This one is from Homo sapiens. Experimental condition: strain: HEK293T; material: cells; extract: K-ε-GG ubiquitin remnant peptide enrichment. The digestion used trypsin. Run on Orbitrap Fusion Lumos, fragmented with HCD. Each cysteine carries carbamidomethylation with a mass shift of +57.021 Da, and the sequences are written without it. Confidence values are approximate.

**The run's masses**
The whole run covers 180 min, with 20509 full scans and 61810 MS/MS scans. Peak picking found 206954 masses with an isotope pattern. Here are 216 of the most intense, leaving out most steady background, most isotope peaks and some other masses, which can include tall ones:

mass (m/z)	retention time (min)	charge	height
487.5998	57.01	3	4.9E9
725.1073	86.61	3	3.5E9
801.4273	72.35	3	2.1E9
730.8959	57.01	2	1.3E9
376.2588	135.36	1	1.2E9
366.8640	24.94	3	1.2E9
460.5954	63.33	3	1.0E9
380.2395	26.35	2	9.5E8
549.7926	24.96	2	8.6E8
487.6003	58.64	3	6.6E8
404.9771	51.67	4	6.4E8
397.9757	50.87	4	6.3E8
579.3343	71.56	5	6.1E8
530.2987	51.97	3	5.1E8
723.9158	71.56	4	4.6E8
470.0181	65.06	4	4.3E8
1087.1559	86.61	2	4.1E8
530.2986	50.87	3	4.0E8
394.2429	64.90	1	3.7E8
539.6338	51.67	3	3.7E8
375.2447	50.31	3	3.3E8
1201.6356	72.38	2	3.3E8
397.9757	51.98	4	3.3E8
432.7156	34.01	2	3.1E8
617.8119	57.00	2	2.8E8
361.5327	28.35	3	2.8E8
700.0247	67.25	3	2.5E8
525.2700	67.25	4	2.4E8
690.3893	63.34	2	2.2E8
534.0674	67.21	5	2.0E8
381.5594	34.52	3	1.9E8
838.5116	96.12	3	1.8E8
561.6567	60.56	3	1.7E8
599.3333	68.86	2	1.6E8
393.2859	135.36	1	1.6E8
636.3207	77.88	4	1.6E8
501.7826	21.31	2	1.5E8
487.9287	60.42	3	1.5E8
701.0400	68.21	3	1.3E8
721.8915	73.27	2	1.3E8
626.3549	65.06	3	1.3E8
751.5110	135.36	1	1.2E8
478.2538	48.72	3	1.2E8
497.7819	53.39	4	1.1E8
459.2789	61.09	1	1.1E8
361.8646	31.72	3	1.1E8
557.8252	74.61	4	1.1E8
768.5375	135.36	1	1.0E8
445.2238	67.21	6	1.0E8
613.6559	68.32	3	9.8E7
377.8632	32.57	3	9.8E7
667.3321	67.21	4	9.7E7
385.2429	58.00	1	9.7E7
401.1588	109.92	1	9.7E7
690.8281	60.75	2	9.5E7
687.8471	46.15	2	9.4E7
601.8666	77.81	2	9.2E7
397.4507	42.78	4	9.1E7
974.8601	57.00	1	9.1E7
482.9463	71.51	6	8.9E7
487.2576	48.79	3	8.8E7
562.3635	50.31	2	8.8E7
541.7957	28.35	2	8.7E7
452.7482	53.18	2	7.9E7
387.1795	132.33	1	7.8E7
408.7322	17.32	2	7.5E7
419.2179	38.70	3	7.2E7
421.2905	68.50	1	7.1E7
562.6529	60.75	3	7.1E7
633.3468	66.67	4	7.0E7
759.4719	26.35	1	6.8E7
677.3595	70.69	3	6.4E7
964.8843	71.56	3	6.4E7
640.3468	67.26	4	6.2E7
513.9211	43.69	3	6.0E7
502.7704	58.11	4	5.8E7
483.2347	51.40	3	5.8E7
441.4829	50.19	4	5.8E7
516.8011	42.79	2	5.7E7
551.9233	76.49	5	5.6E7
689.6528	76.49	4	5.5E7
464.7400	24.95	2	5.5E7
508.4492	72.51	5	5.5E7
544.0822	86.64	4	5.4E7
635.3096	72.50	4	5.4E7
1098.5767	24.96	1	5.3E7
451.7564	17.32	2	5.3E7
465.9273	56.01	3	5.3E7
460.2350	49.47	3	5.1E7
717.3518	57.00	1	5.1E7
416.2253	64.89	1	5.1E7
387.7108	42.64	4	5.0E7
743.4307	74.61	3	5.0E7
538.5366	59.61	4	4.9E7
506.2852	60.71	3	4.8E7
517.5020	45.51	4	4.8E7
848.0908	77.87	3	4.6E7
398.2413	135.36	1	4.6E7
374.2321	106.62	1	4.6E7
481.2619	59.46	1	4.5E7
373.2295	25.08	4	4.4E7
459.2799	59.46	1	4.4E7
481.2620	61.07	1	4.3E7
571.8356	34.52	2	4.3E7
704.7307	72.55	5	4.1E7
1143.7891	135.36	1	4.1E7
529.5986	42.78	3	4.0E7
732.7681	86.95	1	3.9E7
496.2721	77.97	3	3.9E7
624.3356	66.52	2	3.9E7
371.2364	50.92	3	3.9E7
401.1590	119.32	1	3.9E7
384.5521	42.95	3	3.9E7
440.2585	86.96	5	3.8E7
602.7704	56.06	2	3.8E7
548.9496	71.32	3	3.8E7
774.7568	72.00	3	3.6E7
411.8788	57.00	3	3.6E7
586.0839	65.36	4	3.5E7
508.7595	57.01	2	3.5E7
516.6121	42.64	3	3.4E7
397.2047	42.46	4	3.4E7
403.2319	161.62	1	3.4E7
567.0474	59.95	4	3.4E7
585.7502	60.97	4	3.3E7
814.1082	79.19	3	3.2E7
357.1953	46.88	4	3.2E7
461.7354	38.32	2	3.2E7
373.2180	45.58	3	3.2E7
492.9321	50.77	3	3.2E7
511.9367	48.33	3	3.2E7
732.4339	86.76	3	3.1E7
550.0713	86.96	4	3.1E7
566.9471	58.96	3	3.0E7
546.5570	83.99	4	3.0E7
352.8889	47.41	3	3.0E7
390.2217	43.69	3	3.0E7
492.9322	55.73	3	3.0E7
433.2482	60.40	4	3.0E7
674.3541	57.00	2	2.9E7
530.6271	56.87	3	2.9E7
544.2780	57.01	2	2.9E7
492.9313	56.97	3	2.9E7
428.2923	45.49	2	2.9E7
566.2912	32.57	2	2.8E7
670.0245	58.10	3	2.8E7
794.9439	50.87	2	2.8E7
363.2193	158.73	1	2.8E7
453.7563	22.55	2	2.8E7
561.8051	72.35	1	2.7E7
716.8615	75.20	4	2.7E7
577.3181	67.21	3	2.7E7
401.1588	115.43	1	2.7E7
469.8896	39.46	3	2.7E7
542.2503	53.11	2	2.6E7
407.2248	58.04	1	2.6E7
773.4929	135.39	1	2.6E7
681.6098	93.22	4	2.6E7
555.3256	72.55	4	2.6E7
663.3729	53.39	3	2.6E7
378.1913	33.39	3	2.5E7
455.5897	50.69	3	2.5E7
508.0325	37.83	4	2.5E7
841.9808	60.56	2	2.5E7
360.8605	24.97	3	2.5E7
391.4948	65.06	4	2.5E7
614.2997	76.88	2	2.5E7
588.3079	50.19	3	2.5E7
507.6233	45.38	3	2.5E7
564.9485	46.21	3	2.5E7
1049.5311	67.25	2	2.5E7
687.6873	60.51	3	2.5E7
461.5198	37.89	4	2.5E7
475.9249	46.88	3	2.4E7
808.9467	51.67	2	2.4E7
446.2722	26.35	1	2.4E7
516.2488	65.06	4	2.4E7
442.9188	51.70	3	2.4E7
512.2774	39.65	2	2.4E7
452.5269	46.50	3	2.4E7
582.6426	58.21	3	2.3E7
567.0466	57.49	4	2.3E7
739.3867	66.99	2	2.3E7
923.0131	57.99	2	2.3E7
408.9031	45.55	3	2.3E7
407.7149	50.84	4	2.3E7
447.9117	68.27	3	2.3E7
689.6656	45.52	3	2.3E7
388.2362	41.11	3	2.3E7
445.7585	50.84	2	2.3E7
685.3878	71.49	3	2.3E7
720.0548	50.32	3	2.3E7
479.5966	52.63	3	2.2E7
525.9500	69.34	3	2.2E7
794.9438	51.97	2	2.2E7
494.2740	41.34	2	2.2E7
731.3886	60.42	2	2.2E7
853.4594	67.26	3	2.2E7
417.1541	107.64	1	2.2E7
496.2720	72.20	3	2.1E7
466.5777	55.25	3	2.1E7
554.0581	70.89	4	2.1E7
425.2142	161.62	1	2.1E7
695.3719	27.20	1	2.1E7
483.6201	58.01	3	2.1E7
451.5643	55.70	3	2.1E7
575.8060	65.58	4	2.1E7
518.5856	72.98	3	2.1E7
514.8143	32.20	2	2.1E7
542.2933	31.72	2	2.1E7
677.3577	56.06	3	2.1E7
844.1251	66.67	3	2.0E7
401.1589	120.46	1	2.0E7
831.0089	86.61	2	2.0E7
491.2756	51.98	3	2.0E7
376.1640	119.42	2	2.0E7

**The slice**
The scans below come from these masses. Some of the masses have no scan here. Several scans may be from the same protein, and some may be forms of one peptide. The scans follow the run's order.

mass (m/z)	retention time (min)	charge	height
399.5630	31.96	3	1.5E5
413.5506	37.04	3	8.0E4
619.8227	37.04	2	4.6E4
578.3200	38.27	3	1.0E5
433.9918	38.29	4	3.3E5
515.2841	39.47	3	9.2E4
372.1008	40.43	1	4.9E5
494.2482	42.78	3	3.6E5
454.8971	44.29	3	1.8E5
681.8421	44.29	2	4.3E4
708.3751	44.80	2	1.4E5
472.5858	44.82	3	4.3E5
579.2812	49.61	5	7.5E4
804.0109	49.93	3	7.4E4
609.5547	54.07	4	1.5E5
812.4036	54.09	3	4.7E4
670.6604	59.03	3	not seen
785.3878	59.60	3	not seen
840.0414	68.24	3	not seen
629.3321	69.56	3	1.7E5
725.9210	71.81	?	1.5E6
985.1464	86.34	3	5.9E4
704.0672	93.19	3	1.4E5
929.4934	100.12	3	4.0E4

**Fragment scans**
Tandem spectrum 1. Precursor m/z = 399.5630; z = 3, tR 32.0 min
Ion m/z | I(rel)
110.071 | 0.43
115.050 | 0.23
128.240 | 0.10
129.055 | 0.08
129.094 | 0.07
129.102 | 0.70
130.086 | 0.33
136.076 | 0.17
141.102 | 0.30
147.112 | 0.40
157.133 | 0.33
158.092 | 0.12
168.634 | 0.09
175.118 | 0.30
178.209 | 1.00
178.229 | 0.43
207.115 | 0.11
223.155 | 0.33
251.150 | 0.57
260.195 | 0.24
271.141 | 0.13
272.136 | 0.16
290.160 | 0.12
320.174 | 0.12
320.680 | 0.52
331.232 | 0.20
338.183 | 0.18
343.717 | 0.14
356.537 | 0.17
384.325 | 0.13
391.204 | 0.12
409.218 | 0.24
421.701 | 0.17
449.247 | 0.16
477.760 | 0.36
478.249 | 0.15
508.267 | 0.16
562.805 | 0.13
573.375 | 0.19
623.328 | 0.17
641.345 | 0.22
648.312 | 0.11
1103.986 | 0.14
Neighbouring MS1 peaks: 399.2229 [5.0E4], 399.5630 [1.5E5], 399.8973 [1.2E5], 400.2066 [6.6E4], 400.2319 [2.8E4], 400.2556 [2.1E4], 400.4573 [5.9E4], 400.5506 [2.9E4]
Assignment: HLSASQK(+114.04)ALK
Confidence: high, 99%
Peak annotations: 110.071: H immonium | 129.102: y1-H2O | 130.086: y1-NH3 | 147.112: y1 | 223.155: a2 | 251.150: b2 | 260.195: y2 | 320.174: b3-H2O | 331.232: y3 | 338.183: b3 | 391.204: b4-H2O | 409.218: b4 | 478.249: b5-H2O | 573.375: y4

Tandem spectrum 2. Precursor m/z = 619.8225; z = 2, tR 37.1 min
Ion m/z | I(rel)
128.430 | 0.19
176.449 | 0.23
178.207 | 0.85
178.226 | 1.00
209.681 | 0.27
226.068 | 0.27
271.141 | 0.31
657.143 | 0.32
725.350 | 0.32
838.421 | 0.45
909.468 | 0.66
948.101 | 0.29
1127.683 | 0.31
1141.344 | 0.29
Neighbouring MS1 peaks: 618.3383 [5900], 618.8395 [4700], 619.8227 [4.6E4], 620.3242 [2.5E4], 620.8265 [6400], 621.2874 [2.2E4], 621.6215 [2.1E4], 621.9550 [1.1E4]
Assignment: SK(+114.04)ALTYDQAK
Confidence: fairly high, 90%
Peak annotations: 725.350: y6 | 838.421: y7 | 909.468: y8

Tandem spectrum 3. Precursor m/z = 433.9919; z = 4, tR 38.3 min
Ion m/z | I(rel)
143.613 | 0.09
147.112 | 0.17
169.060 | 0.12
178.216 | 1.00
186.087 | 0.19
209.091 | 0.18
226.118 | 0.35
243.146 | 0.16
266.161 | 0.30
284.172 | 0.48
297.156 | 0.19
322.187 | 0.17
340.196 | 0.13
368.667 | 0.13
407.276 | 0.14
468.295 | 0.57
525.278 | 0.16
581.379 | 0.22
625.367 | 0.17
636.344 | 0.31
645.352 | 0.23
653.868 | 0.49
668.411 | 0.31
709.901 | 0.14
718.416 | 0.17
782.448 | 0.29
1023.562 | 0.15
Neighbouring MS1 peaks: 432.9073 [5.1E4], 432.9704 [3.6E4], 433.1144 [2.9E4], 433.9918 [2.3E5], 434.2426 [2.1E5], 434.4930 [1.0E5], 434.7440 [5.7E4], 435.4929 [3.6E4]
Assignment: (+42.01)-AANKPK(+114.04)GQNSLALHK
Confidence: fairly high, 90%
Runners-up: (+42.01)-AANK(+114.04)PKGQNSLALHK (very low, 5%)
Peak annotations (top candidate): 147.112: y1 | 266.161: y2-H2O | 284.172: y2 | 322.187: internal-ALH | 340.196: internal-NKP | 468.295: y4 | 525.278: internal-PK(+114.04)GQ | 581.379: y5 | 645.352: y11-NH3++ | 653.868: y11++ | 668.411: y6 | 782.448: y7

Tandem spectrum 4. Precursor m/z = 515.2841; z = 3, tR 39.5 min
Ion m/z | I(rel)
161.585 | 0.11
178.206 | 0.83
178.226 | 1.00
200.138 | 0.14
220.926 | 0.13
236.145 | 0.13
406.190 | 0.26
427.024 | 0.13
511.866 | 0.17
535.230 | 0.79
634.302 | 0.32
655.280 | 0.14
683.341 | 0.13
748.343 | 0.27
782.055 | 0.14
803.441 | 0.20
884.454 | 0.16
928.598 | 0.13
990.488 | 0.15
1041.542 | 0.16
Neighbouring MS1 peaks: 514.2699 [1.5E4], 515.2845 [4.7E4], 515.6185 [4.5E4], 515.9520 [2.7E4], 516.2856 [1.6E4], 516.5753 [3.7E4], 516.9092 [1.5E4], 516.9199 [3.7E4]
Assignment: KALLQK(+114.04)NVECAR
Confidence: fairly high, 90%
Runners-up: K(+114.04)ALLQKNVECAR (very low, 5%)
Peak annotations (top candidate): 200.138: b2 | 406.190: y3 | 535.230: y4 | 634.302: y5 | 748.343: y6 | 990.488: y7

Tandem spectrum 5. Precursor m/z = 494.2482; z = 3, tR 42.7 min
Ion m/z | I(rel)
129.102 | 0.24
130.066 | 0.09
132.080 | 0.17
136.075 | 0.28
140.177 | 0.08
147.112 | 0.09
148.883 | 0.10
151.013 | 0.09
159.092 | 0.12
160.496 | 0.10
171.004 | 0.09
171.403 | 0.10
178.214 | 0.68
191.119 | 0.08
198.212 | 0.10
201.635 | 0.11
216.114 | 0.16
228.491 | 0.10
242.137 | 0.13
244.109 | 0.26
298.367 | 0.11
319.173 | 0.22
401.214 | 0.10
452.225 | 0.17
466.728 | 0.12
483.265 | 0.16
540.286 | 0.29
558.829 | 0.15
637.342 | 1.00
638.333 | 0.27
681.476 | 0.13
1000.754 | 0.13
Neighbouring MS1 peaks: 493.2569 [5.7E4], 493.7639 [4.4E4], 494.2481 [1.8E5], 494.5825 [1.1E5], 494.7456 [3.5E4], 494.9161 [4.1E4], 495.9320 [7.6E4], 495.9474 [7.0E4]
Assignment: GWTGK(+114.04)EAPGPNPR
Confidence: fairly high, 90%
Peak annotations: 159.092: W immonium | 216.114: a2 | 242.137: y4++ | 244.109: b2 | 319.173: y6++ | 401.214: internal-TGK(+114.04) | 483.265: y4 | 540.286: y5 | 637.342: y6

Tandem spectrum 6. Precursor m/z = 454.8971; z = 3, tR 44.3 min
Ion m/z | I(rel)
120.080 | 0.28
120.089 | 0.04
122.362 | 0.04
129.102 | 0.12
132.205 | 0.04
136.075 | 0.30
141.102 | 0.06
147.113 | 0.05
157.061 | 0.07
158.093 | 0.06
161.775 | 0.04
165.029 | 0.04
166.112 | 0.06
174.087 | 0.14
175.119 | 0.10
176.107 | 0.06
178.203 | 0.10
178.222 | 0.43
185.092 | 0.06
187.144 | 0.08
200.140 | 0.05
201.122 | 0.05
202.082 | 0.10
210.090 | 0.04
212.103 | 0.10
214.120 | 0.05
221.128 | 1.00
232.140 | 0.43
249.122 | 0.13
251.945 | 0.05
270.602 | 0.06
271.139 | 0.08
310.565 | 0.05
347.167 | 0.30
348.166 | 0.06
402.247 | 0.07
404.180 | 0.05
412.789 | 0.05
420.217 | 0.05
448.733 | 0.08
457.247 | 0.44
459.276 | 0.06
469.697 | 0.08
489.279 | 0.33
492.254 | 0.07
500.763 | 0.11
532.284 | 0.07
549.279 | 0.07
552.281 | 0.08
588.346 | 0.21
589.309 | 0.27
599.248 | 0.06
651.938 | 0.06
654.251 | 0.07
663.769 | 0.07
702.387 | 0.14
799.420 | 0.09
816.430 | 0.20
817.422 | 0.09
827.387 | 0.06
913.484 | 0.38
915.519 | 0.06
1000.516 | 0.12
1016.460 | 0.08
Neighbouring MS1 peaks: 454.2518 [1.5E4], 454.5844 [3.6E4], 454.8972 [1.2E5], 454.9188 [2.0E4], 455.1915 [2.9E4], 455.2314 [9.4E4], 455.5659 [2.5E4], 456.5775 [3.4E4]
Assignment: TFNSPNLK(+114.04)DGR
Confidence: high, 99%
Peak annotations: 120.080: F immonium | 158.093: y1-NH3 | 174.087: y3++ | 175.119: y1 | 185.092: internal-SP | 202.082: internal-NS | 212.103: internal-PN | 221.128: a2 | 232.140: y2 | 249.122: b2 | 347.167: y3 | 448.733: y7-NH3++ | 457.247: y7++ | 492.254: y8-NH3++ | 500.763: y8++ | 589.309: y4 | 702.387: y5 | 816.430: y6 | 913.484: y7 | 1000.516: y8

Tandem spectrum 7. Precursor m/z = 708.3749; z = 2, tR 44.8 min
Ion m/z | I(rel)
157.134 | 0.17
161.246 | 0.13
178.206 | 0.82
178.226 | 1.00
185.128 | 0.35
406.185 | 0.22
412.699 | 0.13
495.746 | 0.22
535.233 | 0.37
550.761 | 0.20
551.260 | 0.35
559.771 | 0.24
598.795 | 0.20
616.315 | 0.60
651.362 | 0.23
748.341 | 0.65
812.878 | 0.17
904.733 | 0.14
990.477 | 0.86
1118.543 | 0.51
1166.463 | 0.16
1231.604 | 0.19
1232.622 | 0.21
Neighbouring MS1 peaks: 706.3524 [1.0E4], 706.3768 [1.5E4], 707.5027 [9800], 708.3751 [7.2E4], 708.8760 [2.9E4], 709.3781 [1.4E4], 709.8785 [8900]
Relative to scan 4, the neutral mass is about 128.10 Da lighter. The peaks in common include scan 4's y3, y4, y6 and y7.
Assignment: ALLQK(+114.04)NVECAR
Confidence: high, 99%
Peak annotations: 157.134: a2 | 185.128: b2 | 406.185: y3 | 495.746: y7++ | 535.233: y4 | 550.761: y8-H2O++ | 551.260: y8-NH3++ | 559.771: y8++ | 616.315: y9++ | 748.341: y6 | 990.477: y7 | 1118.543: y8 | 1231.604: y9

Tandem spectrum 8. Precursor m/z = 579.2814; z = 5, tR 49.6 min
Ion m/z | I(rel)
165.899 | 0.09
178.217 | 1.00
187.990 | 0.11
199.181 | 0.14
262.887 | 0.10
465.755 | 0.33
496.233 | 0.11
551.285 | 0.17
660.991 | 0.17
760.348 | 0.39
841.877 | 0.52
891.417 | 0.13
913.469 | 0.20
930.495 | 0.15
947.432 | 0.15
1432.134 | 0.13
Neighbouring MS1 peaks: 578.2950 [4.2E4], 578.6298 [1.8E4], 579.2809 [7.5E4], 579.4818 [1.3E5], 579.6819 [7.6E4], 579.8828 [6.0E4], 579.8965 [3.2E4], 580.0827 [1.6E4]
Assignment: LLK(+114.04)EGEEPTVYSDEEEPKDESARK
Confidence: low, 60%
Peak annotations: 199.181: a2 | 465.755: y8++ | 760.348: y13++ | 841.877: y14++ | 891.417: y15++ | 913.469: b7 | 930.495: y8

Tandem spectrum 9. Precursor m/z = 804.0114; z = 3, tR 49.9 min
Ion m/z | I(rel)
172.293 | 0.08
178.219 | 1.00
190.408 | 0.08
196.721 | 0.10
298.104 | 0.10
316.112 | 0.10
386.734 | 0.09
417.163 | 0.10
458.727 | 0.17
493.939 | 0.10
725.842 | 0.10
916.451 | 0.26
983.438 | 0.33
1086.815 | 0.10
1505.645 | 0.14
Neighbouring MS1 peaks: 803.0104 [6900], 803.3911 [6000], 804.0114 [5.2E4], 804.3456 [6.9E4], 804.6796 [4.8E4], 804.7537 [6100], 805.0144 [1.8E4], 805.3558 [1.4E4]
Assignment: EGEEPTVYSDEEEPK(+114.04)DESAR
Confidence: low, 60%
Peak annotations: 298.104: b3-H2O | 316.112: b3 | 458.727: y7++ | 916.451: y7 | 983.438: y16++ | 1505.645: y12

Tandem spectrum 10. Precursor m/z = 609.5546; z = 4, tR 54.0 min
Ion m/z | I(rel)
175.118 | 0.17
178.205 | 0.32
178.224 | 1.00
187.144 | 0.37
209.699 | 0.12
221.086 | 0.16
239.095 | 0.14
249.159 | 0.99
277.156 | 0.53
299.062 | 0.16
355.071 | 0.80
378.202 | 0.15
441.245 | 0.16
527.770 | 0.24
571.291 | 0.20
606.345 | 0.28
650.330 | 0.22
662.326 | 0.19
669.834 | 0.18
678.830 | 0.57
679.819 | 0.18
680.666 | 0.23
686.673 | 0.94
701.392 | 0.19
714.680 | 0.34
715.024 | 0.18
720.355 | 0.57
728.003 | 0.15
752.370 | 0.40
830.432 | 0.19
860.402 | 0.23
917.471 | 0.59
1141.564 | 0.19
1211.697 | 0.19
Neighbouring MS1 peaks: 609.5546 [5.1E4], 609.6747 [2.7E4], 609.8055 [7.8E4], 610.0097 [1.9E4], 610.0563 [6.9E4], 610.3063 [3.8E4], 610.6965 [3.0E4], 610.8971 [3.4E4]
Assignment: YLTPK(+114.04)SQFGSASHSEAVQEVR
Confidence: high, 99%
Peak annotations: 175.118: y1 | 249.159: a2 | 277.156: b2 | 378.202: b3 | 441.245: internal-TPK(+114.04) | 527.770: y9++ | 571.291: y10++ | 650.330: y12++ | 669.834: y13-H2O++ | 678.830: y13++ | 686.673: y18+++ | 701.392: y6 | 720.355: y19+++ | 752.370: y14++ | 830.432: y7 | 917.471: y8 | 1141.564: y10

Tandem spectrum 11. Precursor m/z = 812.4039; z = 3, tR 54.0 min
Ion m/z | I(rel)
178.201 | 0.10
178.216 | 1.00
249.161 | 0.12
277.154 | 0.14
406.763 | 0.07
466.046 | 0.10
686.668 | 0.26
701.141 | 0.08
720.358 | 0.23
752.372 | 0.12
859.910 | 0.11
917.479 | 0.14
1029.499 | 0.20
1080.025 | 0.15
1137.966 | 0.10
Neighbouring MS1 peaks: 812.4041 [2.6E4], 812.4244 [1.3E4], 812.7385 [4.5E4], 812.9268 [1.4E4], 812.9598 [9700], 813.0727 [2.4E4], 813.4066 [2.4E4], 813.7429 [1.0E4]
Same neutral mass as scan 10, in a different charge state and at about the same time. Shared peaks include that scan's b2, y8, y14++, y18+++ and y19+++.
Assignment: YLTPK(+114.04)SQFGSASHSEAVQEVR
Confidence: fairly high, 90%
Peak annotations: 249.161: a2 | 277.154: b2 | 686.668: y18+++ | 720.358: y19+++ | 752.372: y14++ | 859.910: y16++ | 917.479: y8 | 1029.499: y18++ | 1080.025: y19++

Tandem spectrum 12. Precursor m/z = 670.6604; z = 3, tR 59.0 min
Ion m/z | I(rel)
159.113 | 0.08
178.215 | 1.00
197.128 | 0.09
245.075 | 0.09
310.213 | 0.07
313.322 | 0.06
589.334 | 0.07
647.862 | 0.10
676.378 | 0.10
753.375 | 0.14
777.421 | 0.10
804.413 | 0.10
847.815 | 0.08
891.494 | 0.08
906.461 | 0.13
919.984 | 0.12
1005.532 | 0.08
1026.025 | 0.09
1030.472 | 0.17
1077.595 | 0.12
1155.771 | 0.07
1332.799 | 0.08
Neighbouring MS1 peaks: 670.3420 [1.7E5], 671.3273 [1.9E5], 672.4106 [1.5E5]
Assignment: AEQWNVNYVETSAK(+114.04)TR
Confidence: fairly high, 90%
Peak annotations: 589.334: y4 | 676.378: y5 | 777.421: y6 | 906.461: y7 | 1005.532: y8

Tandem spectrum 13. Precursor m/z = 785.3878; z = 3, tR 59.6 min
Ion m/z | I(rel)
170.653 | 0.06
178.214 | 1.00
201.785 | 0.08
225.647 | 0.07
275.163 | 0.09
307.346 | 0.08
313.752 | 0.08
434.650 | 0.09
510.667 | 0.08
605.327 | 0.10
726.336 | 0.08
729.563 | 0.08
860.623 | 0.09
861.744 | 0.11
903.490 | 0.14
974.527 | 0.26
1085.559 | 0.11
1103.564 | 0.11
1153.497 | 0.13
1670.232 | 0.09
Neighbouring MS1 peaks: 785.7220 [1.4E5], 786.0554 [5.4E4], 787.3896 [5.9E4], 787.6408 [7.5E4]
Assignment: KDTEAGETFSSVQANLSK(+114.04)AEK
Confidence: low, 55%
Peak annotations: 726.336: b14++ | 903.490: y7 | 974.527: y8 | 1085.559: y9-NH3 | 1153.497: b11

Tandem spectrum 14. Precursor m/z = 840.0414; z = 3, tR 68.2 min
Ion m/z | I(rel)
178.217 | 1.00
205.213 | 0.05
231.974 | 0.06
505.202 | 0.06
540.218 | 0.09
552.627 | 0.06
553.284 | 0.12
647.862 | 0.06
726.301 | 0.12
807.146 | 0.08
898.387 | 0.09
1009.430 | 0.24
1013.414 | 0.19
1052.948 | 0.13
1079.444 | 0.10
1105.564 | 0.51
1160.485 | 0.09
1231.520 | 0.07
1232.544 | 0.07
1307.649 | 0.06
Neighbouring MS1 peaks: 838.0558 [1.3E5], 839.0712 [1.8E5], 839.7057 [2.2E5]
Assignment: MMQEQMTGAAMAMPADTNK(+114.04)AFK isolated at M+1
Confidence: low, 55%
Peak annotations: 553.284: y9++ | 1079.444: b10 | 1105.564: y9 | 1307.649: y11

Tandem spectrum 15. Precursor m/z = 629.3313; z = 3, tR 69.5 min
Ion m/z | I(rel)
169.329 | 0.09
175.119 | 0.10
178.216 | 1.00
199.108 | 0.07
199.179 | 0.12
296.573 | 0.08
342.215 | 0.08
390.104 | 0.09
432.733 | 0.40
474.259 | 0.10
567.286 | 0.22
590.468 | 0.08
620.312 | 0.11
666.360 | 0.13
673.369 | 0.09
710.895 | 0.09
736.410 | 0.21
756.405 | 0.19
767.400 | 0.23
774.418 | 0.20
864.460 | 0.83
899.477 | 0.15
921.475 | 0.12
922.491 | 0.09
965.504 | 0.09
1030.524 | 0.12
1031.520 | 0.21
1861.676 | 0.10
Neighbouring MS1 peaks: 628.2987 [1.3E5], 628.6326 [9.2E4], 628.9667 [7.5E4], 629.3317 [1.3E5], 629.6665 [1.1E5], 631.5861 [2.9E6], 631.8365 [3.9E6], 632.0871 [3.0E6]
Assignment: K(+114.04)VPSFTFTPTVTYQR
Confidence: high, 99%
Peak annotations: 175.119: y1 | 199.108: internal-TP | 342.215: b2 | 432.733: y7++ | 474.259: y8-H2O++ | 567.286: y4 | 666.360: y5 | 673.369: b5 | 756.405: b6-H2O | 767.400: y6 | 774.418: b6 | 864.460: y7 | 921.475: b7 | 965.504: y8

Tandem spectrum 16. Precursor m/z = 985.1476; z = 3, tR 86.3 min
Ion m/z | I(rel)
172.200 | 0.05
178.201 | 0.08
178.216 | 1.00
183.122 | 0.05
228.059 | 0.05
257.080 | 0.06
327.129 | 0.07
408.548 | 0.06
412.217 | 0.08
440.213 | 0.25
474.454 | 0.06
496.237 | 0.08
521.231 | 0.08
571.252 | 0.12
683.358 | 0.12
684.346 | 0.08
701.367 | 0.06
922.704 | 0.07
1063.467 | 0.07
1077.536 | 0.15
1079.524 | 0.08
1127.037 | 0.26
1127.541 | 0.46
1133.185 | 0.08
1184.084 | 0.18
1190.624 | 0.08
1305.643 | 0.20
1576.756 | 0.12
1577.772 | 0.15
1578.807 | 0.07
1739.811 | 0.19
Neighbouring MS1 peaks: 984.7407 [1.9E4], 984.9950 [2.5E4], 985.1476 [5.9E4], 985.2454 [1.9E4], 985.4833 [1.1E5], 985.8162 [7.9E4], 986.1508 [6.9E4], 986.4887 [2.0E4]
Assignment: QTNLMLPESTVYGDVDLSNK(+114.04)INEMK
Confidence: fairly high, 90%
Peak annotations: 327.129: b3-NH3 | 440.213: b4-NH3 | 521.231: y4 | 571.252: b5-NH3 | 683.358: b6-H2O | 684.346: b6-NH3 | 701.367: b6 | 1077.536: y8 | 1127.037: y19++ | 1127.541: y19++ iso1 | 1190.624: y9 | 1305.643: y10 | 1576.756: y13 | 1577.772: y13 iso1 | 1739.811: y14

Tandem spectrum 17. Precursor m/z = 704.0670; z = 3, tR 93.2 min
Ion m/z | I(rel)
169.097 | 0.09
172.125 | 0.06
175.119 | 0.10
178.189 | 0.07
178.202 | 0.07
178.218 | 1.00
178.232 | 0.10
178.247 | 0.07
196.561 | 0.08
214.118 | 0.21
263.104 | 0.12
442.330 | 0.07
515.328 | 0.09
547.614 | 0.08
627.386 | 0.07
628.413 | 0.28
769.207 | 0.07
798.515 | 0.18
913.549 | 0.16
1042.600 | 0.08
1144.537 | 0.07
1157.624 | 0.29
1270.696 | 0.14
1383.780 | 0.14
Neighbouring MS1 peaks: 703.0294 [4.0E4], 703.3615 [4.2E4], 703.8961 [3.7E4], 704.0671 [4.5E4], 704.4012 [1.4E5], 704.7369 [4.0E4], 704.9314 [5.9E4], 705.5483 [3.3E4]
Assignment: AAALGTK(+114.04)IIDEDGLLNLIR
Confidence: high, 99%
Peak annotations: 175.119: y1 | 214.118: b3 | 515.328: y4 | 628.413: y5 | 798.515: y7 | 913.549: y8 | 1270.696: y11 | 1383.780: y12

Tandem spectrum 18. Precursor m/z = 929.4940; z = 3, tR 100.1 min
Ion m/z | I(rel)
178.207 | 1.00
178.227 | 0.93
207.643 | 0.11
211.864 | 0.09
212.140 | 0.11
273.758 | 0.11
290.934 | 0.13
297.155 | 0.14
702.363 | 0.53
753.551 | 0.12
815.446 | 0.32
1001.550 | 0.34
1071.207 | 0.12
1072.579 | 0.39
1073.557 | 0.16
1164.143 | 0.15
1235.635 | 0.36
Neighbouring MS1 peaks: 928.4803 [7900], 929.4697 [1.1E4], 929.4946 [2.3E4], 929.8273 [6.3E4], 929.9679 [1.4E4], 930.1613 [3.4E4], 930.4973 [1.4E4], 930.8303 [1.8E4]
Assignment: SK(+114.04)QNWSLLPAQAIYASVLPGELMR
Confidence: low, 60%
Peak annotations: 297.155: internal-PAQ | 702.363: y6 | 815.446: y7 | 1001.550: y9 | 1072.579: y10 | 1235.635: y11

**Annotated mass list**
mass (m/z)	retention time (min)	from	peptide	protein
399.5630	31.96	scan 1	HLSASQK(+114.04)ALK	COX4I1
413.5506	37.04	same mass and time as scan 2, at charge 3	SK(+114.04)ALTYDQAK	RFC1
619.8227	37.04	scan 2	SK(+114.04)ALTYDQAK	RFC1
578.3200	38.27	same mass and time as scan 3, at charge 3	(+42.01)-AANKPK(+114.04)GQNSLALHK (site uncertain)	RALA
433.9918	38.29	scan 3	(+42.01)-AANKPK(+114.04)GQNSLALHK (site uncertain)	RALA
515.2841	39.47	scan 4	KALLQK(+114.04)NVECAR (site uncertain)	CHMP1A
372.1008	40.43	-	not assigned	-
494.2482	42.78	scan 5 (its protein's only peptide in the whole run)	GWTGK(+114.04)EAPGPNPR	MEAK7 (rests on one peptide)
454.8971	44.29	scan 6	TFNSPNLK(+114.04)DGR	ROBO1
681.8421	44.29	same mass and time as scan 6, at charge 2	TFNSPNLK(+114.04)DGR	ROBO1
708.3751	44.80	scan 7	ALLQK(+114.04)NVECAR	CHMP1A
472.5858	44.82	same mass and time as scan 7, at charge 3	ALLQK(+114.04)NVECAR	CHMP1A
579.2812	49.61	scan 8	LLK(+114.04)EGEEPTVYSDEEEPKDESARK (uncertain)	PGRMC1, if the peptide is right
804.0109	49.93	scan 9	EGEEPTVYSDEEEPK(+114.04)DESAR (uncertain)	PGRMC1, if the peptide is right
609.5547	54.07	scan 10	YLTPK(+114.04)SQFGSASHSEAVQEVR	RNF168
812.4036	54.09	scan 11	YLTPK(+114.04)SQFGSASHSEAVQEVR	RNF168
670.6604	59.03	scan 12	AEQWNVNYVETSAK(+114.04)TR	RALA
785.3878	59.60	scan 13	KDTEAGETFSSVQANLSK(+114.04)AEK (uncertain)	RFC1, if the peptide is right
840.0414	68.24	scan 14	MMQEQMTGAAMAMPADTNK(+114.04)AFK isolated at M+1 (uncertain)	EMC3, if the peptide is right
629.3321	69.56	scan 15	K(+114.04)VPSFTFTPTVTYQR	ROBO1
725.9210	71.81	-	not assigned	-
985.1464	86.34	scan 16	QTNLMLPESTVYGDVDLSNK(+114.04)INEMK	ROBO1
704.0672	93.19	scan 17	AAALGTK(+114.04)IIDEDGLLNLIR	RFC1
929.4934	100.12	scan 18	SK(+114.04)QNWSLLPAQAIYASVLPGELMR (uncertain)	RFC1, if the peptide is right

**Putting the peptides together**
- Scans 2 and 17: 2 peptides of Replication factor C subunit 1 (RFC1, P35251). These scans cover residues 462-480 and 825-834 of its 1148 residues. Scans 13 and 18 may belong here too.
- Scans 3 and 12: 2 peptides of Ras-related protein Ral-A (RALA, P11233). These scans cover residues 2-16 and 146-161 of its 206 residues.
- Scans 4 and 7: 2 peptides of Charged multivesicular body protein 1a (CHMP1A, Q9HD42). These scans cover residues 35-46 of its 196 residues.
- Scans 6, 15 and 16: 3 peptides of Roundabout homolog 1 (ROBO1, Q9Y6N7). These scans cover residues 937-951 and 1027-1062 of its 1651 residues.